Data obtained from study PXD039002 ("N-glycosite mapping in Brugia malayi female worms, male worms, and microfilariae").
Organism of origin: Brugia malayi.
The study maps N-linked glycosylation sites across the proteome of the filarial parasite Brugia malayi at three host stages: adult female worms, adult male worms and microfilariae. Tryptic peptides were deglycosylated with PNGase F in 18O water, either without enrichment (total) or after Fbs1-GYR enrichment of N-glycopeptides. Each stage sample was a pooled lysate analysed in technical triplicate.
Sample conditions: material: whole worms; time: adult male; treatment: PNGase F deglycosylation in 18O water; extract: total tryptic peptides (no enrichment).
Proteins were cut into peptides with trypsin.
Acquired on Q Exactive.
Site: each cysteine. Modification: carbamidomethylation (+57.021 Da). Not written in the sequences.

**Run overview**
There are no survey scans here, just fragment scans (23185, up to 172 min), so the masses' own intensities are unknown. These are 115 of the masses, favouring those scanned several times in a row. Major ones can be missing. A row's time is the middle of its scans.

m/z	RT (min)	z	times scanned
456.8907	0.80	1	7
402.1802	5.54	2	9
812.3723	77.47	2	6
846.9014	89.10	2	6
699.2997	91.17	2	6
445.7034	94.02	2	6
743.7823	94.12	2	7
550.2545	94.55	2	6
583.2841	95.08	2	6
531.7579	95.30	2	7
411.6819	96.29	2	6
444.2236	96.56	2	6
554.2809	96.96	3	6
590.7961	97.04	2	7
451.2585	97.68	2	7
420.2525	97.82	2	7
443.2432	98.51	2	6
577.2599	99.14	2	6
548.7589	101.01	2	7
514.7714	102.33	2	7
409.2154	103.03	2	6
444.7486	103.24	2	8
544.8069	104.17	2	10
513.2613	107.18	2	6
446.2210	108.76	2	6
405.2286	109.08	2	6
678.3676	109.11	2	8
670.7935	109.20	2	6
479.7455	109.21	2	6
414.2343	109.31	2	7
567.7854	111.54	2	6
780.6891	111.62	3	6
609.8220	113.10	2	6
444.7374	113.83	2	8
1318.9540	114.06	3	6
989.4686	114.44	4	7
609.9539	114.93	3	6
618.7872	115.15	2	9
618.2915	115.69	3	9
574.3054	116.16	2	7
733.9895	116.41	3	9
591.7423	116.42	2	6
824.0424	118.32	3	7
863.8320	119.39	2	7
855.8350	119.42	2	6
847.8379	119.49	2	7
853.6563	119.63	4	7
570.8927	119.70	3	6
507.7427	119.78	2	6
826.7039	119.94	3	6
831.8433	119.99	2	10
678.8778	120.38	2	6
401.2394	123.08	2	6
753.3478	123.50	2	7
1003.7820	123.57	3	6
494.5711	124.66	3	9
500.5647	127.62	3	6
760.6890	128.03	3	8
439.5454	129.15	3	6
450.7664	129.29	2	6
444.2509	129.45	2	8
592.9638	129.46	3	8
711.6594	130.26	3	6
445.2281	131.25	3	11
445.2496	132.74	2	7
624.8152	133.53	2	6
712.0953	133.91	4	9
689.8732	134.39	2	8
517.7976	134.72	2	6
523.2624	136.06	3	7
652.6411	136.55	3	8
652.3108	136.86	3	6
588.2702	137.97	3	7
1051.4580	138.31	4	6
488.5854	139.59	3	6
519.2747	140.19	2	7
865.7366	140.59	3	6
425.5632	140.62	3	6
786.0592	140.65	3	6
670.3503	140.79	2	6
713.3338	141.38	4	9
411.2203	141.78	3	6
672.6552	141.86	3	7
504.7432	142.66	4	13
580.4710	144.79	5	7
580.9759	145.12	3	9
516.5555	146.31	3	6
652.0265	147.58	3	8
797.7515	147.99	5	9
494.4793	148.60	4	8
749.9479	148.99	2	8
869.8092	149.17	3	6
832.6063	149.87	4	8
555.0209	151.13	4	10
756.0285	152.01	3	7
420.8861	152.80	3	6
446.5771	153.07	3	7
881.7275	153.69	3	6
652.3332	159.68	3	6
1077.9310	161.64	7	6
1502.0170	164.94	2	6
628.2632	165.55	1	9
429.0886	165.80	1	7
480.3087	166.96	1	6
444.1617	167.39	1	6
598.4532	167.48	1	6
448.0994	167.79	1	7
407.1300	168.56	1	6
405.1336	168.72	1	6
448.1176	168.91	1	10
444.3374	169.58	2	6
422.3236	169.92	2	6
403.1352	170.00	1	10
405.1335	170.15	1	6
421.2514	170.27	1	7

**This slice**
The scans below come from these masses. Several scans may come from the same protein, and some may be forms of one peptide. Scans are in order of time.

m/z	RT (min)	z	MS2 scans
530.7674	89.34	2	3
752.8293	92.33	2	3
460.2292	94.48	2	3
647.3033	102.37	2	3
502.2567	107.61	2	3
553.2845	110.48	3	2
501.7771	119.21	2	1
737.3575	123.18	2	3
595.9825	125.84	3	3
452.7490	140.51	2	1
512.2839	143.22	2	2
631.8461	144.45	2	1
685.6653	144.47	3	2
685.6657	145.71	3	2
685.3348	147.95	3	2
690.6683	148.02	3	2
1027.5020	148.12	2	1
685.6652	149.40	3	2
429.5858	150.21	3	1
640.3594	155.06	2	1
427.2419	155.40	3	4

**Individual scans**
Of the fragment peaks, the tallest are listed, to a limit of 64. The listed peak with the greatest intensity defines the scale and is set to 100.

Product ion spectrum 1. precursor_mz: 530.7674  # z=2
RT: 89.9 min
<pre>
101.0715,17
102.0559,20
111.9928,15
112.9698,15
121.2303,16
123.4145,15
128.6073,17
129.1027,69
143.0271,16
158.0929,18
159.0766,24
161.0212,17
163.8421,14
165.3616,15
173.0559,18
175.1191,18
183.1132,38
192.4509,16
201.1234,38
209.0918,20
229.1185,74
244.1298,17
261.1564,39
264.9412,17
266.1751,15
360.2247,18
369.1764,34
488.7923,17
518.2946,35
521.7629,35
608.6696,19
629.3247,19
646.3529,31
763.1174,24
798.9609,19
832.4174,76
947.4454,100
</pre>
Identified fragments: 261.1564 y2 +NK, 360.2247 y3 +V, 518.2946 y5 +SA, 646.3529 y6 +Q, 832.4174 y8 +GE, 947.4454 y9 +D, 229.1185 b2 +LD, 129.1027 y1-H2O, 244.1298 y2-NH3, 629.3247 y6-NH3, 201.1234 a2, 521.7629 prec-H2O++, 159.0766 internal SA, 173.0559 internal DG, 101.0715 immonium Q, 102.0559 immonium E
Shortlist:
#1 LDGEQSAVNK [99%]
Source protein: BMA-MYO-3 (Bma-myo-3, A0A1P6BIP7)

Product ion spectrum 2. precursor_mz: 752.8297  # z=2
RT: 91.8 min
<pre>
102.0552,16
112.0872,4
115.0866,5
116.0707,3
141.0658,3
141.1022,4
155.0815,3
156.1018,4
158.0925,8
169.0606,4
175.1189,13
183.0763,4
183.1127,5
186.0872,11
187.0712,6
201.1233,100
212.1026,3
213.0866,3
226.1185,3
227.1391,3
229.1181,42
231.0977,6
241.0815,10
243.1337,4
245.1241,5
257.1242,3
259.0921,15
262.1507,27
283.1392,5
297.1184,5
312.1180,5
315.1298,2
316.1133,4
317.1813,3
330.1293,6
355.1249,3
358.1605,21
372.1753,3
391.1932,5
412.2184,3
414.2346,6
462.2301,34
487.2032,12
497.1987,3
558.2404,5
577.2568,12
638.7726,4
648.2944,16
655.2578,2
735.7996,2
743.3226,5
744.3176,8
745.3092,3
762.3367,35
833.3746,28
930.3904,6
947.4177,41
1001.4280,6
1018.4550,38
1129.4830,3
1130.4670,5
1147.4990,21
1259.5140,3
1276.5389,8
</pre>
Identified fragments: 175.1189 y1 +R, 262.1507 y2 +S, 391.1932 y3 +E, 462.2301 y4 +A, 577.2568 y5 +D, 648.2944 y6 +A, 762.3367 y7 +N, 833.3746 y8 +A, 947.4177 y9 +N, 1018.4550 y10 +A, 1147.4990 y11 +E, 1276.5389 y12 +E, 638.7726 y12++, 229.1181 b2 +DL, 358.1605 b3 +E, 487.2032 b4 +E, 558.2404 b5 +A, 743.3226 b7 +NA, 158.0925 y1-NH3, 245.1241 y2-NH3, 745.3092 y7-NH3, 930.3904 y9-NH3, 1001.4280 y10-NH3, 1129.4830 y11-H2O, 1130.4670 y11-NH3, 1259.5140 y12-NH3, 655.2578 b6-NH3, 201.1233 a2, 744.3176 prec-NH3++, 186.0872 internal AN, 187.0712 internal AD, 231.0977 internal EE-CO, 241.0815 internal EE-H2O, 243.1337 internal LE, 257.1242 internal ANA, 259.0921 internal EE, 297.1184 internal EAN-H2O, 312.1180 internal EEA-H2O, 315.1298 internal EAN, 316.1133 internal DAE, 330.1293 internal EEA, 372.1753 internal LEE, 102.0552 immonium E, 112.0872 immonium R-NH3
Shortlist:
#1 DLEEANANADAESR [99%]
Source protein: BMA-MYO-3 (Bma-myo-3, A0A1P6BIP7)

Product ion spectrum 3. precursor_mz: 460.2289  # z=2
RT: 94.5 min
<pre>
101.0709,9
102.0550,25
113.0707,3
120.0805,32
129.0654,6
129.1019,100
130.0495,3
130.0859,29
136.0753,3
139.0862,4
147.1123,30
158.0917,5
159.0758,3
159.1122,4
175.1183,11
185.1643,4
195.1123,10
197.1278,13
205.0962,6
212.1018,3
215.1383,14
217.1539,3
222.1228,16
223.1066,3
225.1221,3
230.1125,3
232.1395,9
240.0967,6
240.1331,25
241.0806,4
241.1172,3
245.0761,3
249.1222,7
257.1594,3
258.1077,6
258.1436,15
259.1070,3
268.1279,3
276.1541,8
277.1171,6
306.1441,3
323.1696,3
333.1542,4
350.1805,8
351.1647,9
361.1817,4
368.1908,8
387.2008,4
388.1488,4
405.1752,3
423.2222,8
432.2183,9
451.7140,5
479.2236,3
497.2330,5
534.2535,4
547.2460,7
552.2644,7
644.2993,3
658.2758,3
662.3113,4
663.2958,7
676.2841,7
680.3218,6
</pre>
Identified fragments: 147.1123 y1 +K, 276.1541 y2 +E, 423.2222 y3 +F, 552.2644 y4 +E, 680.3218 y5 +Q, 240.1331 b2 +[Gln->pyro-Glu]-QK, 368.1908 b3 +Q, 497.2330 b4 +E, 249.1222 b4++, 644.2993 b5 +F, 129.1019 y1-H2O, 130.0859 y1-NH3, 258.1436 y2-H2O, 534.2535 y4-H2O, 662.3113 y5-H2O, 663.2958 y5-NH3, 222.1228 b2-H2O, 223.1066 b2-NH3, 350.1805 b3-H2O, 351.1647 b3-NH3, 479.2236 b4-H2O, 451.7140 prec-NH3++, 230.1125 internal QE-CO, 240.0967 internal QE-H2O, 257.1594 internal KQ, 258.1077 internal QE, 259.1070 internal EF-H2O, 277.1171 internal EF, 405.1752 internal QEF, 101.0709 immonium Q, 102.0550 immonium E, 120.0805 immonium F
Shortlist:
#1 [Gln->pyro-Glu]-QKQEFEK [99%]
Source protein: BMA-MYO-3 (Bma-myo-3, A0A1P6BIP7)
Another precursor seems to contribute: ELEDAEGR (2+, m/z 459.71): 175.1183 y1, 232.1395 y2, 361.1817 y3, 432.2183 y4, 547.2460 y5, 676.2841 y6

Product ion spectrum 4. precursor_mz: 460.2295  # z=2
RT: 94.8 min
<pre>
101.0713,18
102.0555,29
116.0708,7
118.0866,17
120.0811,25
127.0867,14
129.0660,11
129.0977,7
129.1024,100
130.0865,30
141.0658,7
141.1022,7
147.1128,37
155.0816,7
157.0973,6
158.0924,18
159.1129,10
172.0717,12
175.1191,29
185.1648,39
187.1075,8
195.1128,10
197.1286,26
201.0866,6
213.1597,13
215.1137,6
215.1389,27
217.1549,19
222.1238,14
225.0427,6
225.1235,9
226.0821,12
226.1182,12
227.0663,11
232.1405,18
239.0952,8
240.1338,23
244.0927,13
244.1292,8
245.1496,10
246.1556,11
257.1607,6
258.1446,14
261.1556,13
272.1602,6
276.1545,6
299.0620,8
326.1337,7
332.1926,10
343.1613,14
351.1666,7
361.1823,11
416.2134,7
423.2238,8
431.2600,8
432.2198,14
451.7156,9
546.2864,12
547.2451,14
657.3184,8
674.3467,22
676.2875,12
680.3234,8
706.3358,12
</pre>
Same precursor as scan 3 and at about the same time. The peaks in common include that scan's b2, y1, y2, y3 and y5.
Identified fragments: 147.1128 y1 +K, 276.1545 y2 +E, 423.2238 y3 +F, 680.3234 y5 +QE, 240.1338 b2 +[Gln->pyro-Glu]-QK, 129.1024 y1-H2O, 130.0865 y1-NH3, 258.1446 y2-H2O, 222.1238 b2-H2O, 351.1666 b3-NH3, 451.7156 prec-NH3++, 101.0713 immonium Q, 102.0555 immonium E, 120.0811 immonium F
Shortlist:
#1 [Gln->pyro-Glu]-QKQEFEK [99%]
Source protein: BMA-MYO-3 (Bma-myo-3, A0A1P6BIP7)

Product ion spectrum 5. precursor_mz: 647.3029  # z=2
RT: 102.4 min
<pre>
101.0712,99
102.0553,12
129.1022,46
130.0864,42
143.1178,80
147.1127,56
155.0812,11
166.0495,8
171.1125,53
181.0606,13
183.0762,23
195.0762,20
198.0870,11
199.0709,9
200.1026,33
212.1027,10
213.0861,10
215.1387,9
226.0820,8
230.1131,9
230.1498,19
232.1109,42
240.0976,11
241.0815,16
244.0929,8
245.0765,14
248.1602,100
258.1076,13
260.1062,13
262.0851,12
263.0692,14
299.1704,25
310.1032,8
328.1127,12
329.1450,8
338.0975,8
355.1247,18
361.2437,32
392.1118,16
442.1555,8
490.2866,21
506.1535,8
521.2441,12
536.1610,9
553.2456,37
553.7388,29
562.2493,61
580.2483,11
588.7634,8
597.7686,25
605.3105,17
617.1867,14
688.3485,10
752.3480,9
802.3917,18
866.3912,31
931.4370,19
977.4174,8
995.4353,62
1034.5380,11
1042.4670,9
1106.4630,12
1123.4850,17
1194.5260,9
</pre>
Identified fragments: 147.1127 y1 +K, 248.1602 y2 +T, 361.2437 y3 +I, 490.2866 y4 +E, 605.3105 y5 +D, 752.3480 y6 +M[Oxidation], 866.3912 y7 +N, 995.4353 y8 +E, 1123.4850 y9 +Q, 562.2493 y9++, 1194.5260 y10 +A, 597.7686 y10++, 171.1125 b2 +VA, 299.1704 b3 +Q, 129.1022 y1-H2O, 130.0864 y1-NH3, 230.1498 y2-H2O, 688.3485 y6-CH4SO, 802.3917 y7-CH4SO, 931.4370 y8-CH4SO, 977.4174 y8-H2O, 1106.4630 y9-NH3, 553.2456 y9-H2O++, 553.7388 y9-NH3++, 588.7634 y10-H2O++, 143.1178 a2, 200.1026 internal AQ, 215.1387 internal IT, 226.0820 internal EN-H2O, 230.1131 internal QE-CO, 240.0976 internal QE-H2O, 244.0929 internal EN, 245.0765 internal DE, 258.1076 internal QE, 262.0851 internal NM[Oxidation], 263.0692 internal M[Oxidation]D, 329.1450 internal AQE, 392.1118 internal M[Oxidation]DE, 506.1535 internal ENM[Oxidation]D, 101.0712 immonium Q, 102.0553 immonium E
Shortlist:
#1 VAQENM[Oxidation]DEITK [99%]
Source protein: BMA-MYO-3 (Bma-myo-3, A0A1P6BIP7)

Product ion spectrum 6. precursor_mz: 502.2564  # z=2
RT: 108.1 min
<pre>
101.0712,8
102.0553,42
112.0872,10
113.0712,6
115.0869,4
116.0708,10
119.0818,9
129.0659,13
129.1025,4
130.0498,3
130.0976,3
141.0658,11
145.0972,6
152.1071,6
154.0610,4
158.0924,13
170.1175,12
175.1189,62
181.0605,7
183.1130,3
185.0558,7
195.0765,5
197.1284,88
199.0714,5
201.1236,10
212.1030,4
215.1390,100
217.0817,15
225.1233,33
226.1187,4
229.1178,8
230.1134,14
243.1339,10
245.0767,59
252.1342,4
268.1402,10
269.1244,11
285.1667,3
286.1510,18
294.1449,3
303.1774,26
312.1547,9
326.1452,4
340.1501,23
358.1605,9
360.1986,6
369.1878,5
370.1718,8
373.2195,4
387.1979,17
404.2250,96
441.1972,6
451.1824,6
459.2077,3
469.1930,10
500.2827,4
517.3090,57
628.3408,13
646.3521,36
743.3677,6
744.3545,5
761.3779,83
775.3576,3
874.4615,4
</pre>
Identified fragments: 175.1189 y1 +R, 303.1774 y2 +Q, 404.2250 y3 +T, 517.3090 y4 +I, 646.3521 y5 +E, 761.3779 y6 +D, 874.4615 y7 +L, 243.1339 b2 +EL, 358.1605 b3 +D, 158.0924 y1-NH3, 285.1667 y2-H2O, 286.1510 y2-NH3, 387.1979 y3-NH3, 500.2827 y4-NH3, 628.3408 y5-H2O, 743.3677 y6-H2O, 744.3545 y6-NH3, 225.1233 b2-H2O, 340.1501 b3-H2O, 469.1930 b4-H2O, 102.0553 a1, 215.1390 a2, 201.1236 internal LD-CO, 212.1030 internal TQ-H2O, 217.0817 internal DE-CO, 229.1178 internal LD, 230.1134 internal TQ, 245.0767 internal DE, 459.2077 internal DEIT, 101.0712 immonium Q, 112.0872 immonium R-NH3
Shortlist:
#1 ELDEITQR [99%]
Source protein: BMA-MYO-3 (Bma-myo-3, A0A1P6BIP7)

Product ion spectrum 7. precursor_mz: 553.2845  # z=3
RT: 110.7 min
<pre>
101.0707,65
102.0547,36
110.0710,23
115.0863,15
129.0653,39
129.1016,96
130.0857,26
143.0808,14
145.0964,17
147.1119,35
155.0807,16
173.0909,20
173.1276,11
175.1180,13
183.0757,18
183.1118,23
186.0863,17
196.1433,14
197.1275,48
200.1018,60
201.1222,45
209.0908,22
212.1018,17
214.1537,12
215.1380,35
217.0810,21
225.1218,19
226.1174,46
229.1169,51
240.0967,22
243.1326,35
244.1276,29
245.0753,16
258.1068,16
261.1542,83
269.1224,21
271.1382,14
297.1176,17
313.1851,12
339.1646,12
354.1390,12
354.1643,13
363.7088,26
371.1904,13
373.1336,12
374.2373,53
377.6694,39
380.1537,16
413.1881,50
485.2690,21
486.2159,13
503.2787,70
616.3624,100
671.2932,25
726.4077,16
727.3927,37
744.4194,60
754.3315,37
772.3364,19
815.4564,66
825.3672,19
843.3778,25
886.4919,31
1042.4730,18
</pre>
Identified fragments: 147.1119 y1 +K, 261.1542 y2 +N, 374.2373 y3 +I, 503.2787 y4 +E, 616.3624 y5 +I, 744.4194 y6 +Q, 815.4564 y7 +A, 886.4919 y8 +A, 229.1169 b2 +LD, 486.2159 b4 +EQ, 671.2932 b7 +GGA, 772.3364 b8 +T, 843.3778 b9 +A, 1042.4730 b11 +AQ, 129.1016 y1-H2O, 130.0857 y1-NH3, 244.1276 y2-NH3, 485.2690 y4-H2O, 726.4077 y6-H2O, 727.3927 y6-NH3, 363.7088 y6-H2O++, 754.3315 b8-H2O, 825.3672 b9-H2O, 201.1222 a2, 115.0863 internal AA-CO, 129.0653 internal GA, 143.0808 internal AA, 145.0964 internal AT-CO, 155.0807 internal AT-H2O, 173.0909 internal AT, 186.0863 internal QG, 200.1018 internal AQ, 215.1380 internal IE-CO, 217.0810 internal DE-CO, 225.1218 internal IE-H2O, 240.0967 internal EQ-H2O, 243.1326 internal IE, 245.0753 internal DE, 258.1068 internal EQ, 271.1382 internal AAQ, 313.1851 internal AQI, 371.1904 internal QIE, 373.1336 internal DEQ, 101.0707 immonium Q, 102.0547 immonium E
Shortlist:
#1 LDEQGGATAAQIEINK [50%]
#2 LDEQGGATAAQIELNK [50%]
Source protein: BMA-MYO-3 (Bma-myo-3, A0A1P6BIP7)

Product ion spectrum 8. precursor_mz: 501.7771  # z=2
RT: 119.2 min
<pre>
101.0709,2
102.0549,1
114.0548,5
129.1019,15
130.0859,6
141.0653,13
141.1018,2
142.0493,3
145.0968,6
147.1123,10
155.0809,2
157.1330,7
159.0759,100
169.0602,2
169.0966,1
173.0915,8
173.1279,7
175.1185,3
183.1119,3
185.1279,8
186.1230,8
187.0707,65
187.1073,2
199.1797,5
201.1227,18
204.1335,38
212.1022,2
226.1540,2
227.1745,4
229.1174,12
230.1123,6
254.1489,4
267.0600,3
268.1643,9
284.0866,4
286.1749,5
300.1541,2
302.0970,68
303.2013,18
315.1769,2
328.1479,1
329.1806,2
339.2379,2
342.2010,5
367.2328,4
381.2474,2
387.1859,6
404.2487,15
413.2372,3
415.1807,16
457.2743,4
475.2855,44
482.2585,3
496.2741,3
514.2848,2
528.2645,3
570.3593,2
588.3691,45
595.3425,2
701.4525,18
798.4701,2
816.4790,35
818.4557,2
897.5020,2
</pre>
Identified fragments: 147.1123 y1 +K, 204.1335 y2 +G, 303.2013 y3 +V, 404.2487 y4 +T, 475.2855 y5 +A, 588.3691 y6 +I, 701.4525 y7 +L, 816.4790 y8 +D, 187.0707 b2 +DA, 302.0970 b3 +D, 415.1807 b4 +L, 528.2645 b5 +I, 129.1019 y1-H2O, 130.0859 y1-NH3, 186.1230 y2-H2O, 187.1073 y2-NH3, 286.1749 y3-NH3, 457.2743 y5-H2O, 570.3593 y6-H2O, 798.4701 y8-H2O, 169.0602 b2-H2O, 284.0866 b3-H2O, 159.0759 a2, 387.1859 a4, 145.0968 internal AT-CO, 155.0809 internal AT-H2O, 157.1330 internal IA-CO, 173.0915 internal AT, 173.1279 internal TV-CO, 183.1119 internal TV-H2O, 185.1279 internal IA, 199.1797 internal LI-CO, 201.1227 internal TV, 227.1745 internal LI, 229.1174 internal DL, 300.1541 internal ADL, 329.1806 internal ATVG, 342.2010 internal DLI, 413.2372 internal ADLI
Shortlist:
#1 DADLIATVGK [99%]
Source protein: BMA-MYO-3 (Bma-myo-3, A0A1P6BIP7)

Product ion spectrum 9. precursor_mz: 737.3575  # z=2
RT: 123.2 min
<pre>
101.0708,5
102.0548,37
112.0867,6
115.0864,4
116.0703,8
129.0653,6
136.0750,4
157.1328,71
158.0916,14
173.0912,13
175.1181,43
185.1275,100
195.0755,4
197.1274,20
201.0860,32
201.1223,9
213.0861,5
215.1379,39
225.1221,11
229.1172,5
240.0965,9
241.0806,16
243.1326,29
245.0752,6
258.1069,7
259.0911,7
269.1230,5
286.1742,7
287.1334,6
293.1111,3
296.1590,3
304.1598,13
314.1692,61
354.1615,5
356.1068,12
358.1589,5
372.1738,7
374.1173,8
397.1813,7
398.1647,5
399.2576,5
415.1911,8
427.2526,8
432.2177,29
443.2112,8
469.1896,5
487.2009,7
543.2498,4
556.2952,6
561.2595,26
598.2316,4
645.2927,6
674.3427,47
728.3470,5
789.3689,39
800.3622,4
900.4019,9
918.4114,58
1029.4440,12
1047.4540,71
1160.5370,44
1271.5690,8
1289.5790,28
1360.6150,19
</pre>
Identified fragments: 175.1181 y1 +R, 304.1598 y2 +E, 432.2177 y3 +Q, 561.2595 y4 +E, 674.3427 y5 +L, 789.3689 y6 +D, 918.4114 y7 +E, 1047.4540 y8 +E, 1160.5370 y9 +L, 1289.5790 y10 +E, 645.2927 y10++, 1360.6150 y11 +A, 185.1275 b2 +IA, 314.1692 b3 +E, 427.2526 b4 +L, 556.2952 b5 +E, 800.3622 b7 +ED, 158.0916 y1-NH3, 287.1334 y2-NH3, 415.1911 y3-NH3, 543.2498 y4-H2O, 900.4019 y7-H2O, 1029.4440 y8-H2O, 1271.5690 y10-H2O, 296.1590 b3-H2O, 157.1328 a2, 286.1742 a3, 399.2576 a4, 728.3470 prec-H2O++, 173.0912 internal AE-CO, 201.0860 internal AE, 201.1223 internal DL-CO, 215.1379 internal EL-CO, 225.1221 internal EL-H2O, 229.1172 internal DL, 240.0965 internal EQ-H2O, 241.0806 internal EE-H2O, 243.1326 internal EL, 245.0752 internal ED, 258.1069 internal EQ, 259.0911 internal EE, 354.1615 internal ELE-H2O, 356.1068 internal EED-H2O, 358.1589 internal EDL, 372.1738 internal ELE, 374.1173 internal EED, 443.2112 internal AELE, 487.2009 internal LEED, 101.0708 immonium Q, 102.0548 immonium E, 112.0867 immonium R-NH3
Shortlist:
#1 IAELEEDLEQER [99%]
Source protein: BMA-MYO-3 (Bma-myo-3, A0A1P6BIP7)

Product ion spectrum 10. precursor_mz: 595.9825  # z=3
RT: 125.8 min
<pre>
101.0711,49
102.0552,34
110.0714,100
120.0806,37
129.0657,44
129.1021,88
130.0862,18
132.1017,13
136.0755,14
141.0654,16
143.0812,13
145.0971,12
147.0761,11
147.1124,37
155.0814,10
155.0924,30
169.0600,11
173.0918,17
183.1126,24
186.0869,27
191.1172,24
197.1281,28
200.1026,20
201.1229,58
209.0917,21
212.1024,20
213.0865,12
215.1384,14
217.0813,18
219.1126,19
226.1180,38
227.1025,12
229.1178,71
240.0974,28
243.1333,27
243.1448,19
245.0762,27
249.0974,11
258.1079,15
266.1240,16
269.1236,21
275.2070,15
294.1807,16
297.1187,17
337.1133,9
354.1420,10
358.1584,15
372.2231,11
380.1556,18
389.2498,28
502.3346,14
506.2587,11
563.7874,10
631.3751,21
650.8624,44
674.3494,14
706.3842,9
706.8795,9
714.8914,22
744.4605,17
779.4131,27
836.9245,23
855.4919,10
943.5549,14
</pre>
Identified fragments: 147.1124 y1 +K, 275.2070 y2 +K, 389.2498 y3 +N, 502.3346 y4 +I, 631.3751 y5 +E, 744.4605 y6 +I, 943.5549 y8 +AQ, 650.8624 y13++, 714.8914 y14++ +Q, 779.4131 y15++ +E, 836.9245 y16++ +D, 229.1178 b2 +LD, 358.1584 b3 +E, 129.1021 y1-H2O, 130.0862 y1-NH3, 372.2231 y3-NH3, 855.4919 y7-NH3, 706.3842 y14-NH3++, 201.1229 a2, 186.0869 internal GGA, 101.0711 immonium Q, 102.0552 immonium E, 706.8795 y14-NH3++ 13C
Shortlist:
#1 LDEQGGATAAQIEINKK [40%]
#2 LDEQGGATAAQIELNKK [40%]
#3 LDEAGGATQAQIELNKK [15%]
Source protein: BMA-MYO-3 (Bma-myo-3, A0A1P6BIP7)

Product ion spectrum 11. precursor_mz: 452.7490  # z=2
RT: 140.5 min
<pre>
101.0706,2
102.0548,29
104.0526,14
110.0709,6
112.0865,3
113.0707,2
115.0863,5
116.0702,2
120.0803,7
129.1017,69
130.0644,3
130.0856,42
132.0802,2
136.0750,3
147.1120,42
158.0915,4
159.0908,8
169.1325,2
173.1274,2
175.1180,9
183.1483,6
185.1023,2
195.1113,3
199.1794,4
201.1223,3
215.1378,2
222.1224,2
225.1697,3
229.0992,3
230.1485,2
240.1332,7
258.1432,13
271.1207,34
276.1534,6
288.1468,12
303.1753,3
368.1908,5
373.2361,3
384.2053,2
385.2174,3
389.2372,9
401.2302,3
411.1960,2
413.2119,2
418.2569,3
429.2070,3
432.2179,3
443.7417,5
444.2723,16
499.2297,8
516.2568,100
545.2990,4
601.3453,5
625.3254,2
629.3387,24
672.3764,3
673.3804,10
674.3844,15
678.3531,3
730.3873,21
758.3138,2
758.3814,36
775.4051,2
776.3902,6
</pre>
Identified fragments: 147.1120 y1 +K, 276.1534 y2 +E, 389.2372 y3 +L, 288.1468 b2 +MR, 401.2302 b3 +L, 516.2568 b4 +D, 629.3387 b5 +L, 758.3814 b6 +E, 129.1017 y1-H2O, 130.0856 y1-NH3, 258.1432 y2-H2O, 271.1207 b2-NH3, 384.2053 b3-NH3, 499.2297 b4-NH3, 373.2361 a3, 601.3453 a5, 730.3873 a6, 443.7417 prec-H2O++, 385.2174 internal RLD, 102.0548 immonium E, 104.0526 immonium M, 112.0865 immonium R-NH3
Shortlist:
#1 MRLDLEK [98%]
Source protein: BMA-MYO-3 (Bma-myo-3, A0A1P6BIP7)

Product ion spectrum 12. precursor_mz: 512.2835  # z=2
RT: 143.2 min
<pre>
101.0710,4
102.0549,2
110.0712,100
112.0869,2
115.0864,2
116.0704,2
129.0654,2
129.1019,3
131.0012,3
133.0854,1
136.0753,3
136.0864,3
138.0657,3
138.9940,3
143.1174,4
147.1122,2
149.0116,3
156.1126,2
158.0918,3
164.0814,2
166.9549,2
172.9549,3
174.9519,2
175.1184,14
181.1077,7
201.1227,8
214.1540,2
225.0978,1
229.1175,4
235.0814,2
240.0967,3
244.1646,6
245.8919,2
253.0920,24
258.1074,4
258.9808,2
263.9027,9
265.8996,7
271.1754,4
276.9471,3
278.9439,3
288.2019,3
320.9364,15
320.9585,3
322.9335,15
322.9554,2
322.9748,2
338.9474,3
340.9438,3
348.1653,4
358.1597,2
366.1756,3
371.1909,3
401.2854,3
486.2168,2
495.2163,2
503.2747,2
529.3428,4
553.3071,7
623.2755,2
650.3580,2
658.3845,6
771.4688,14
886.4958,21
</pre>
Identified fragments: 175.1184 y1 +R, 288.2019 y2 +L, 401.2854 y3 +I, 529.3428 y4 +Q, 658.3845 y5 +E, 771.4688 y6 +I, 886.4958 y7 +D, 253.0920 b2 +HD, 366.1756 b3 +I, 495.2163 b4 +E, 623.2755 b5 +Q, 158.0918 y1-NH3, 271.1754 y2-NH3, 235.0814 b2-H2O, 348.1653 b3-H2O, 225.0978 a2, 503.2747 prec-H2O++, 201.1227 internal DI-CO, 229.1175 internal DI, 240.0967 internal EQ-H2O, 258.1074 internal EQ, 358.1597 internal DIE, 371.1909 internal IEQ, 486.2168 internal DIEQ, 101.0710 immonium Q, 102.0549 immonium E, 110.0712 immonium H, 112.0869 immonium R-NH3
Shortlist:
#1 HDIEQILR [99%]
Source protein: BMA-MYO-3 (Bma-myo-3, A0A1P6BIP7)

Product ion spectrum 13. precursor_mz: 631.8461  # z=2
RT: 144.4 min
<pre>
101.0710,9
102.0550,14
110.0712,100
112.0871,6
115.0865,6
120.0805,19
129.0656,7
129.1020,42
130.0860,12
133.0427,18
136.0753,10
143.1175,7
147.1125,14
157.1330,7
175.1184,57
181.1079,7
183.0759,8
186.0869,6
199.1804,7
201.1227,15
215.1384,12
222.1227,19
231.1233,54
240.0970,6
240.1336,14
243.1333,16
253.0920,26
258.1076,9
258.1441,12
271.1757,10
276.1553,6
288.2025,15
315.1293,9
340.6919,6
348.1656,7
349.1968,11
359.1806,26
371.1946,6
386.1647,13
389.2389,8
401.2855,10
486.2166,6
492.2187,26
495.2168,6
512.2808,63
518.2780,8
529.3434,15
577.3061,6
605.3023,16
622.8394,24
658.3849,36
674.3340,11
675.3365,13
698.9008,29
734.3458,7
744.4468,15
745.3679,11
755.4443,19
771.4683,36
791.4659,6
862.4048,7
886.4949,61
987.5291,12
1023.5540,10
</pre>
Relative to scan 12, this peptide measures about 239.13 Da heavier. Recurring here: that scan's y1, y2, y3, y4, y5, y6 and y7. Moved by the same mass: that scan's b2 to 492.2187 (b4 here), b3 to 605.3023 (b5 here), b4 to 734.3458 (b6 here), b5 to 862.4048 (b7 here).
Identified fragments: 175.1184 y1 +R, 288.2025 y2 +L, 401.2855 y3 +I, 529.3434 y4 +Q, 658.3849 y5 +E, 771.4683 y6 +I, 886.4949 y7 +D, 1023.5540 y8 +H, 512.2808 y8++, 240.1336 b2 +[Gln->pyro-Glu]-QK, 492.2187 b4 +HD, 605.3023 b5 +I, 734.3458 b6 +E, 862.4048 b7 +Q, 271.1757 y2-NH3, 222.1227 b2-H2O, 359.1806 b3-H2O, 349.1968 a3, 577.3061 a5, 622.8394 prec-H2O++, 215.1384 internal IE-CO, 240.0970 internal EQ-H2O, 243.1333 internal IE, 253.0920 internal HD, 258.1076 internal EQ, 486.2166 internal DIEQ, 495.2168 internal HDIE, 101.0710 immonium Q, 102.0550 immonium E, 110.0712 immonium H, 112.0871 immonium R-NH3
Shortlist:
#1 [Gln->pyro-Glu]-QKHDIEQILR [99%]
Source protein: BMA-MYO-3 (Bma-myo-3, A0A1P6BIP7)

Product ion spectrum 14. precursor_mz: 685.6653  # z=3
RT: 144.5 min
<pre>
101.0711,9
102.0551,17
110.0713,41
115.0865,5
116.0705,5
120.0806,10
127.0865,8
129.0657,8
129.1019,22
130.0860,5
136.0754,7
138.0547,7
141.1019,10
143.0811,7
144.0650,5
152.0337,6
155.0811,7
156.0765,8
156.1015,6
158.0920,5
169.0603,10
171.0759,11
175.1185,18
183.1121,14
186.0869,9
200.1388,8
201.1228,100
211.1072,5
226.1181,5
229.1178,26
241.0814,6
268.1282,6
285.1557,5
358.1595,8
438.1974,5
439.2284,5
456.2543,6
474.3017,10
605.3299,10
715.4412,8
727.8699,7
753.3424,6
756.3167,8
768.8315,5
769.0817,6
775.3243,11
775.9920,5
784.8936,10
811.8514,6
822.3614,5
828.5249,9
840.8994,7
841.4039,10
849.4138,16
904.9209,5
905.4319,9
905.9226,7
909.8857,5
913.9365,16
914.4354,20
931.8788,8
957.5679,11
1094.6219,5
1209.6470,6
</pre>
Identified fragments: 175.1185 y1 +R, 474.3017 y4 +SVL, 715.4412 y6 +QI, 828.5249 y7 +L, 957.5679 y8 +E, 1094.6219 y9 +H, 1209.6470 y10 +N[Deamidated], 605.3299 y10++, 727.8699 y12++ +NM, 784.8936 y13++ +N, 849.4138 y14++ +E, 913.9365 y15++ +E, 229.1178 b2 +DL, 358.1595 b3 +E, 158.0920 y1-NH3, 840.8994 y14-NH3++, 904.9209 y15-H2O++, 905.4319 y15-NH3++, 211.1072 b2-H2O, 201.1228 a2, 101.0711 immonium Q, 102.0551 immonium E, 110.0713 immonium H, 841.4039 y14-NH3++ 13C, 914.4354 y15++ 13C
Shortlist:
#1 DLEENNMN[Deamidated]HELQISVLR [95%]
Source protein: BMA-MYO-3 (Bma-myo-3, A0A1P6BIP7)

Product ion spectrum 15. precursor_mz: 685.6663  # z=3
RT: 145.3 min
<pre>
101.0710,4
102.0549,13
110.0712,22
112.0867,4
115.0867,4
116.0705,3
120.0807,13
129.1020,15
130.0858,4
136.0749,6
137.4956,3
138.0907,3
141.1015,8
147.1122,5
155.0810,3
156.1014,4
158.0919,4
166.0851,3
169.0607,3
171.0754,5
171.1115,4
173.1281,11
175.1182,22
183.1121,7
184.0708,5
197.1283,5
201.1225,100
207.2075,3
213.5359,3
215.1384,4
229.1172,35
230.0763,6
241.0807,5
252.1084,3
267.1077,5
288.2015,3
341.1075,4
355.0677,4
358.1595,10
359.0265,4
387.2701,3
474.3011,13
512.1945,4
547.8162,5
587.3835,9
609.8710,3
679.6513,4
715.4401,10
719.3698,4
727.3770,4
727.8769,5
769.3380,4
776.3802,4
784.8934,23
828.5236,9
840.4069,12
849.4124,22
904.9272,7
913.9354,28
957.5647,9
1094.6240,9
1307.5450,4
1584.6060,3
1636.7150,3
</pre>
Identified fragments: 175.1182 y1 +R, 288.2015 y2 +L, 387.2701 y3 +V, 474.3011 y4 +S, 587.3835 y5 +I, 715.4401 y6 +Q, 828.5236 y7 +L, 957.5647 y8 +E, 1094.6240 y9 +H, 547.8162 y9++, 727.3770 y12++ +NMN, 784.8934 y13++ +N[Deamidated], 849.4124 y14++ +E, 913.9354 y15++ +E, 229.1172 b2 +DL, 358.1595 b3 +E, 158.0919 y1-NH3, 776.3802 y13-NH3++, 840.4069 y14-H2O++, 904.9272 y15-H2O++, 201.1225 a2, 679.6513 prec-H2O+++, 230.0763 internal N[Deamidated]N, 252.1084 internal NH, 267.1077 internal HE, 101.0710 immonium Q, 102.0549 immonium E, 110.0712 immonium H, 112.0867 immonium R-NH3, 727.8769 y12++ 13C
Shortlist:
#1 DLEEN[Deamidated]NMNHELQISVLR [45%]
#2 DLEENNMN[Deamidated]HELQISVLR [30%]
#3 DLEENN[Deamidated]MNHELQISVLR [25%]
Source protein: BMA-MYO-3 (Bma-myo-3, A0A1P6BIP7)

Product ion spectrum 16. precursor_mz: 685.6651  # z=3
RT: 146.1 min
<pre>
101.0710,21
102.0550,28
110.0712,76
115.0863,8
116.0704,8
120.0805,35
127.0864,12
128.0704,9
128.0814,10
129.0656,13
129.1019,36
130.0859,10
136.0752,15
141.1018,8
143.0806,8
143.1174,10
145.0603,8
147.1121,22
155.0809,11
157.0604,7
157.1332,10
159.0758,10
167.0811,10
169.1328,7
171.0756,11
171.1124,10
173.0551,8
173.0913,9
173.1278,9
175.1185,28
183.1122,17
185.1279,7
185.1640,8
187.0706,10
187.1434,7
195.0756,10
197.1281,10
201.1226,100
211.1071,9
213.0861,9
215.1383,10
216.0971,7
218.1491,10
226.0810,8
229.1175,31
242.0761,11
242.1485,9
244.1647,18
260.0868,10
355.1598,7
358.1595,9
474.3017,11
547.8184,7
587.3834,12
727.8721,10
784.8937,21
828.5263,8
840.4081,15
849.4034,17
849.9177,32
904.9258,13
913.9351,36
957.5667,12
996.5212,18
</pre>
Identified fragments: 175.1185 y1 +R, 474.3017 y4 +SVL, 587.3834 y5 +I, 828.5263 y7 +LQ, 957.5667 y8 +E, 547.8184 y9++ +H, 727.8721 y12++ +NMN[Deamidated], 784.8937 y13++ +N, 913.9351 y15++ +EE, 229.1175 b2 +DL, 358.1595 b3 +E, 840.4081 y14-H2O++, 904.9258 y15-H2O++, 211.1071 b2-H2O, 201.1226 a2, 242.1485 internal LQ, 101.0710 immonium Q, 102.0550 immonium E, 110.0712 immonium H
Shortlist:
#1 DLEENNMN[Deamidated]HELQISVLR [45%]
#2 DLEENN[Deamidated]MNHELQISVLR [45%]
Source protein: BMA-MYO-3 (Bma-myo-3, A0A1P6BIP7)

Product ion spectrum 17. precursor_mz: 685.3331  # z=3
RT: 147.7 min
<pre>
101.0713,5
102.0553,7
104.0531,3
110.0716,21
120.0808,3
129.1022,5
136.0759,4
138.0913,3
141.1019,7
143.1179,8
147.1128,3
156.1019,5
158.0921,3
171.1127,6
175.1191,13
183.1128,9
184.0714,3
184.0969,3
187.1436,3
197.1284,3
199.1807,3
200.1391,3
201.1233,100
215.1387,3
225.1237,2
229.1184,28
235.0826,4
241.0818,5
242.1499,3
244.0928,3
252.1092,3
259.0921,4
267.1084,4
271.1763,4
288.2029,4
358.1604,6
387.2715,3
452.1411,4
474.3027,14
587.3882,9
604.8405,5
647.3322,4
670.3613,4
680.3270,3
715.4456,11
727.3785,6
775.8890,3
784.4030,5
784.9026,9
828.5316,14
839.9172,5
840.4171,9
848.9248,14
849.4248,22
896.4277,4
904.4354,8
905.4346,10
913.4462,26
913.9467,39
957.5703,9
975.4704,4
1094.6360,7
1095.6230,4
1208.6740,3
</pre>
Compared with scan 14, this peptide measures about 1.00 Da lighter. Recurring here: scan 14's b2, b3, y1, y4, y6, y7, y8 and y9. Moved by the same mass, divided by the ion's charge: that scan's y10 to 1208.6740, y10++ to 604.8405, y12++ to 727.3785, y13++ to 784.4030, y14++ to 848.9248.
Identified fragments: 175.1191 y1 +R, 288.2029 y2 +L, 387.2715 y3 +V, 474.3027 y4 +S, 587.3882 y5 +I, 715.4456 y6 +Q, 828.5316 y7 +L, 957.5703 y8 +E, 1094.6360 y9 +H, 1208.6740 y10 +N, 604.8405 y10++, 670.3613 y11++ +M, 727.3785 y12++ +N, 784.4030 y13++ +N, 848.9248 y14++ +E, 913.4462 y15++ +E, 229.1184 b2 +DL, 358.1604 b3 +E, 158.0921 y1-NH3, 271.1763 y2-NH3, 775.8890 y13-NH3++, 839.9172 y14-H2O++, 840.4171 y14-NH3++, 904.4354 y15-H2O++, 201.1233 a2, 241.0818 internal EE-H2O, 242.1499 internal LQ, 244.0928 internal EN, 252.1092 internal NH, 259.0921 internal EE, 267.1084 internal HE, 101.0713 immonium Q, 102.0553 immonium E, 104.0531 immonium M, 110.0716 immonium H, 784.9026 y13++ 13C, 849.4248 y14++ 13C, 913.9467 y15++ 13C
Shortlist:
#1 DLEENNMNHELQISVLR [90%]
Source protein: BMA-MYO-3 (Bma-myo-3, A0A1P6BIP7)

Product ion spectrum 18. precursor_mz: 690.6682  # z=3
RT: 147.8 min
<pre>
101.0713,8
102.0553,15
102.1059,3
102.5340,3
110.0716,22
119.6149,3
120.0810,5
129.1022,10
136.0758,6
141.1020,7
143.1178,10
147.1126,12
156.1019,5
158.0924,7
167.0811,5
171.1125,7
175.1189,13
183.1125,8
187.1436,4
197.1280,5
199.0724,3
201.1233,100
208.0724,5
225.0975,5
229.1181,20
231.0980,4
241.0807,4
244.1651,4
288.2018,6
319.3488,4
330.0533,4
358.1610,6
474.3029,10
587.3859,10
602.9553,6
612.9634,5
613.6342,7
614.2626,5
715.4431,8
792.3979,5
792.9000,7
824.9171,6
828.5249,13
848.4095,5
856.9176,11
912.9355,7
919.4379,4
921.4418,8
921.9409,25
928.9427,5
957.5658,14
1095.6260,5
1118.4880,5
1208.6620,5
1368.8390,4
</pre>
Relative to scan 17, this peptide measures about 16.01 Da heavier. The peaks in common include that scan's y1, y2, y4, y5, y6, y7, y8 and y10. Shifted by that mass, divided by the ion's charge: scan 17's y13++ to 792.3979, y14++ to 856.9176, y15++ to 921.4418.
Identified fragments: 175.1189 y1 +R, 288.2018 y2 +L, 474.3029 y4 +SV, 587.3859 y5 +I, 715.4431 y6 +Q, 828.5249 y7 +L, 957.5658 y8 +E, 1208.6620 y10 +NH, 792.3979 y13++ +NNM[Oxidation], 856.9176 y14++ +E, 921.4418 y15++ +E, 229.1181 b2 +DL, 358.1610 b3 +E, 158.0924 y1-NH3, 824.9171 y14-CH4SO++, 848.4095 y14-NH3++, 912.9355 y15-NH3++, 201.1233 a2, 101.0713 immonium Q, 102.0553 immonium E, 110.0716 immonium H, 792.9000 y13++ 13C
Shortlist:
#1 DLEENNM[Oxidation]NHELQISVLR [99%]
Source protein: BMA-MYO-3 (Bma-myo-3, A0A1P6BIP7)

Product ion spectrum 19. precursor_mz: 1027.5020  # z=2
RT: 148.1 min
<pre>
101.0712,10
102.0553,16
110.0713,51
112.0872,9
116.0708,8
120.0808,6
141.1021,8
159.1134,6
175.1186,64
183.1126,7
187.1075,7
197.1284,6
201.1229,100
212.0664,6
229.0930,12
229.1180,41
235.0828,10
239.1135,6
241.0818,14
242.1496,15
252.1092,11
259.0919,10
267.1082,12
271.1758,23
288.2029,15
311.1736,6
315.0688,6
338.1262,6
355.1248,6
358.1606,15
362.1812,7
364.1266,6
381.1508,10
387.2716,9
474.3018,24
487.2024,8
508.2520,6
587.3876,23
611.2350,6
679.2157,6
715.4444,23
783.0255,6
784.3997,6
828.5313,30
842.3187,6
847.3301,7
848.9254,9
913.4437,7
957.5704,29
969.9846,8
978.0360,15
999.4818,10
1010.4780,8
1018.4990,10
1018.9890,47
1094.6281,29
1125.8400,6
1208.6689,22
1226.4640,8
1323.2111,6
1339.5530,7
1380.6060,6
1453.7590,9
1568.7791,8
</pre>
The same neutral mass as scan 17, at another charge and at about the same time. Recurring here: scan 17's y6, y7, y8, y9, y10, y13++, y14++ and y15++.
Identified fragments: 175.1186 y1 +R, 288.2029 y2 +L, 387.2716 y3 +V, 474.3018 y4 +S, 587.3876 y5 +I, 715.4444 y6 +Q, 828.5313 y7 +L, 957.5704 y8 +E, 1094.6281 y9 +H, 1208.6689 y10 +N, 1453.7590 y12 +NM, 784.3997 y13++ +N, 848.9254 y14++ +E, 913.4437 y15++ +E, 969.9846 y16++ +L, 229.1180 b2 +DL, 358.1606 b3 +E, 487.2024 b4 +E, 1226.4640 b10, 1339.5530 b11 +L, 271.1758 y2-NH3, 201.1229 a2, 1018.4990 prec-H2O++, 1018.9890 prec-NH3++, 159.1134 internal SV-CO, 187.1075 internal SV, 229.0930 internal NN, 239.1135 internal HE-CO, 241.0818 internal EE-H2O, 242.1496 internal LQ, 252.1092 internal NH, 259.0919 internal EE, 267.1082 internal HE, 381.1508 internal NHE, 508.2520 internal HELQ, 101.0712 immonium Q, 102.0553 immonium E, 110.0713 immonium H, 112.0872 immonium R-NH3
Shortlist:
#1 DLEENNMNHELQISVLR [99%]
Source protein: BMA-MYO-3 (Bma-myo-3, A0A1P6BIP7)

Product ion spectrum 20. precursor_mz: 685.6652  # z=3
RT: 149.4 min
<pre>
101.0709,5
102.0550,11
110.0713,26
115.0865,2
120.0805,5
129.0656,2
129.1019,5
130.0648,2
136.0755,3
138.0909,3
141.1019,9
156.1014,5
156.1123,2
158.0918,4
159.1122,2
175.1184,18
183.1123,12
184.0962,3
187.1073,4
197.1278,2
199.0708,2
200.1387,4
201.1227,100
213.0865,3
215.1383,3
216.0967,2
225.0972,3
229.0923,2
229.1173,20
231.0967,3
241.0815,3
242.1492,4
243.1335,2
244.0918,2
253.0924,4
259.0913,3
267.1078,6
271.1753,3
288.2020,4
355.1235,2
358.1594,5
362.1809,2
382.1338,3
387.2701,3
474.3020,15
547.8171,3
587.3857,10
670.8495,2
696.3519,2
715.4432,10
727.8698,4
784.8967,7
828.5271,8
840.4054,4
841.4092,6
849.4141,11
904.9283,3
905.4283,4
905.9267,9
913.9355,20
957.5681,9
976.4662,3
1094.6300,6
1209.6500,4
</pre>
The same precursor as scan 14, but 5 min later. The peaks in common include that scan's y7, y8, y9, y10, y12++, y13++, y14++ and y15++.
Identified fragments: 175.1184 y1 +R, 288.2020 y2 +L, 387.2701 y3 +V, 474.3020 y4 +S, 587.3857 y5 +I, 715.4432 y6 +Q, 828.5271 y7 +L, 957.5681 y8 +E, 1094.6300 y9 +H, 547.8171 y9++, 1209.6500 y10 +N[Deamidated], 670.8495 y11++ +M, 727.8698 y12++ +N, 784.8967 y13++ +N, 849.4141 y14++ +E, 913.9355 y15++ +E, 229.1173 b2 +DL, 358.1594 b3 +E, 158.0918 y1-NH3, 271.1753 y2-NH3, 840.4054 y14-H2O++, 904.9283 y15-H2O++, 905.4283 y15-NH3++, 201.1227 a2, 159.1122 internal SV-CO, 187.1073 internal SV, 215.1383 internal LE-CO, 216.0967 internal EN-CO, 225.0972 internal N[Deamidated]H-CO, 229.0923 internal NN, 231.0967 internal EE-CO, 241.0815 internal EE-H2O, 242.1492 internal LQ, 243.1335 internal LE, 244.0918 internal EN, 253.0924 internal N[Deamidated]H, 259.0913 internal EE, 267.1078 internal HE, 382.1338 internal N[Deamidated]HE, 101.0709 immonium Q, 102.0550 immonium E, 110.0713 immonium H
Shortlist:
#1 DLEENNMN[Deamidated]HELQISVLR [98%]
Source protein: BMA-MYO-3 (Bma-myo-3, A0A1P6BIP7)

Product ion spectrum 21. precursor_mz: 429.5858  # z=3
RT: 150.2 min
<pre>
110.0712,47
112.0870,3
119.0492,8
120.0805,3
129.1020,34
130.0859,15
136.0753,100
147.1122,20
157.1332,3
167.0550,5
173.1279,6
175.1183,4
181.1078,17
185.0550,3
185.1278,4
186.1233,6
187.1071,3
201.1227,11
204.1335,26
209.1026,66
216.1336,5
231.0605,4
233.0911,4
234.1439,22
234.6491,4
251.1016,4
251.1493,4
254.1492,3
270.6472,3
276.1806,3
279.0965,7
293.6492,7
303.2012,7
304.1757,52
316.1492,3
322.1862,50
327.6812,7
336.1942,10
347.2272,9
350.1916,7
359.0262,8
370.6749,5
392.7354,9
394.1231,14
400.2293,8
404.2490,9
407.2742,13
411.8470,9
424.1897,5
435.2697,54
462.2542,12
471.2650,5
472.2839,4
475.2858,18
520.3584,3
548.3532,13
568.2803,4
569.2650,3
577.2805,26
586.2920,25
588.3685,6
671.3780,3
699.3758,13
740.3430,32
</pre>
Against scan 8, this peptide measures about 284.20 Da heavier. The peaks in common include scan 8's y1, y2, y3, y4, y5 and y6. Shifted by that mass: that scan's b2 to 471.2650 (b4 here), b3 to 586.2920 (b5 here), b4 to 699.3758 (b6 here).
Identified fragments: 147.1122 y1 +K, 204.1335 y2 +G, 303.2012 y3 +V, 404.2490 y4 +T, 475.2858 y5 +A, 588.3685 y6 +I, 400.2293 b3 +RKD, 471.2650 b4 +A, 586.2920 b5 +D, 293.6492 b5++, 699.3758 b6 +L, 350.1916 b6++, 129.1020 y1-H2O, 130.0859 y1-NH3, 186.1233 y2-H2O, 187.1071 y2-NH3, 568.2803 b5-H2O, 569.2650 b5-NH3, 671.3780 a6, 112.0870 immonium R-NH3
Shortlist:
#1 RKDADLIATVGK [99%]
Source protein: BMA-MYO-3 (Bma-myo-3, A0A1P6BIP7)

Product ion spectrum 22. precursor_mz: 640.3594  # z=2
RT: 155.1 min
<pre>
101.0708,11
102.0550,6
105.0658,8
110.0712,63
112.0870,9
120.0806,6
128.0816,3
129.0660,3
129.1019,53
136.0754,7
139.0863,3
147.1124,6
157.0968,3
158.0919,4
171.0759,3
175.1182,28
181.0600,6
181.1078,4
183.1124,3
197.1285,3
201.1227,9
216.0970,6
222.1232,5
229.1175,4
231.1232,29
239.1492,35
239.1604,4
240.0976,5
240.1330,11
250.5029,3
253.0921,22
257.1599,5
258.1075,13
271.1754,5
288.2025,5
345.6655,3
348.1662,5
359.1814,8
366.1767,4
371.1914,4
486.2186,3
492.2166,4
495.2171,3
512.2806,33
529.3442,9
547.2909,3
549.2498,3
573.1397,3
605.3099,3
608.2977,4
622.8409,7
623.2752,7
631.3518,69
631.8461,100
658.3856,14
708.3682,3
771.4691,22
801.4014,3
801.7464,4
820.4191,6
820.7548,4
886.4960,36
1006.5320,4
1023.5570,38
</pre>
Relative to scan 13, the neutral mass is about 17.03 Da heavier. The peaks in common include scan 13's y1, y2, y4, y5, y6, y7, y8 and y8++. Moved by the same mass: that scan's b2 to 257.1599.
Identified fragments: 175.1182 y1 +R, 288.2025 y2 +L, 529.3442 y4 +QI, 658.3856 y5 +E, 771.4691 y6 +I, 886.4960 y7 +D, 1023.5570 y8 +H, 512.2806 y8++, 257.1599 b2 +QK, 158.0919 y1-NH3, 271.1754 y2-NH3, 1006.5320 y8-NH3, 239.1492 b2-H2O, 240.1330 b2-NH3, 492.2166 b4-NH3, 101.0708 a1, 631.3518 prec-H2O++, 631.8461 prec-NH3++, 201.1227 internal DI-CO, 229.1175 internal DI, 240.0976 internal EQ-H2O, 253.0921 internal HD, 258.1075 internal EQ, 366.1767 internal HDI, 371.1914 internal IEQ, 486.2186 internal DIEQ, 495.2171 internal HDIE, 102.0550 immonium E, 110.0712 immonium H, 112.0870 immonium R-NH3
Shortlist:
#1 QKHDIEQILR [99%]
Source protein: BMA-MYO-3 (Bma-myo-3, A0A1P6BIP7)

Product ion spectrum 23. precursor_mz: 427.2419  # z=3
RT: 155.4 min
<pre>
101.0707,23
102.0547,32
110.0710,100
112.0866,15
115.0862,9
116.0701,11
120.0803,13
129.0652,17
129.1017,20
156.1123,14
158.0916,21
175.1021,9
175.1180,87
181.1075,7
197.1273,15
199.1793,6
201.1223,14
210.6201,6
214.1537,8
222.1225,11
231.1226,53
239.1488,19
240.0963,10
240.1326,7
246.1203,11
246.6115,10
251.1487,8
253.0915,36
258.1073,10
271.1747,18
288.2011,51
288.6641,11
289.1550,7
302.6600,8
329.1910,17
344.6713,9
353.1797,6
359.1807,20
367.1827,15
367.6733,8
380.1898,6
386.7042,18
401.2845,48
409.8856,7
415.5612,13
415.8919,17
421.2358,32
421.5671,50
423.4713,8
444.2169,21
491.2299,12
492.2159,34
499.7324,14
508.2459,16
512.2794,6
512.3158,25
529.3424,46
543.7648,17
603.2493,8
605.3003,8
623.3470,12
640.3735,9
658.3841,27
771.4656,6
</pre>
The same neutral mass as scan 22, at another charge and at about the same time. Recurring here: scan 22's y1, y2, y4, y5, y6 and y8++.
Identified fragments: 175.1180 y1 +R, 288.2011 y2 +L, 401.2845 y3 +I, 529.3424 y4 +Q, 658.3841 y5 +E, 771.4656 y6 +I, 512.2794 y8++ +HD, 158.0916 y1-NH3, 271.1747 y2-NH3, 512.3158 y4-NH3, 640.3735 y5-H2O, 239.1488 b2-H2O, 240.1326 b2-NH3, 120.0803 b2-H2O++, 491.2299 b4-H2O, 492.2159 b4-NH3, 246.1203 b4-H2O++, 246.6115 b4-NH3++, 605.3003 b5-NH3, 302.6600 b5-H2O++, 367.1827 b6-H2O++, 367.6733 b6-NH3++, 101.0707 a1, 421.2358 prec-H2O+++, 421.5671 prec-NH3+++, 240.0963 internal EQ-H2O, 253.0915 internal HD, 258.1073 internal EQ, 102.0547 immonium E, 110.0710 immonium H, 112.0866 immonium R-NH3
Shortlist:
#1 QKHDIEQILR [99%]
Source protein: BMA-MYO-3 (Bma-myo-3, A0A1P6BIP7)

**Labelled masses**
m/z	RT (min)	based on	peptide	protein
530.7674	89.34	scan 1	LDGEQSAVNK	Bma-myo-3
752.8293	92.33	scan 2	DLEEANANADAESR	Bma-myo-3
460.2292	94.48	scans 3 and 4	[Gln->pyro-Glu]-QKQEFEK	Bma-myo-3
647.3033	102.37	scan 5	VAQENM[Oxidation]DEITK	Bma-myo-3
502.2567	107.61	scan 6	ELDEITQR	Bma-myo-3
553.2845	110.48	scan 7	LDEQGGATAAQIEINK (I or L uncertain)	Bma-myo-3
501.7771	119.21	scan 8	DADLIATVGK	Bma-myo-3
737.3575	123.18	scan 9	IAELEEDLEQER	Bma-myo-3
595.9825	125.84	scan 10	LDEQGGATAAQIEINKK (I or L uncertain)	Bma-myo-3
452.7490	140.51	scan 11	MRLDLEK	Bma-myo-3
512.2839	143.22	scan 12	HDIEQILR	Bma-myo-3
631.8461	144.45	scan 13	[Gln->pyro-Glu]-QKHDIEQILR	Bma-myo-3
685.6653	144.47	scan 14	DLEENNMN[Deamidated]HELQISVLR	Bma-myo-3
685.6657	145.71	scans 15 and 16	DLEENNMN[Deamidated]HELQISVLR (site uncertain)	Bma-myo-3
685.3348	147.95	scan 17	DLEENNMNHELQISVLR	Bma-myo-3
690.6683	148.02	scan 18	DLEENNM[Oxidation]NHELQISVLR	Bma-myo-3
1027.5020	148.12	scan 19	DLEENNMNHELQISVLR	Bma-myo-3
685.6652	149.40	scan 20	DLEENNMN[Deamidated]HELQISVLR	Bma-myo-3
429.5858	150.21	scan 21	RKDADLIATVGK	Bma-myo-3
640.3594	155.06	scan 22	QKHDIEQILR	Bma-myo-3
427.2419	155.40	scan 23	QKHDIEQILR	Bma-myo-3

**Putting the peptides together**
- Scans 1, 2, 3, 4, 5, 6, 7, 8, 9, 10, 11, 12, 13, 14, 15, 16, 17, 18, 19, 20, 21, 22 and 23: 14 peptides of BMA-MYO-3 (Bma-myo-3, A0A1P6BIP7). These scans cover residues 1058-1064, 1075-1117, 1129-1140, 1156-1180, 1191-1207 and 1241-1261 of its 1965 residues.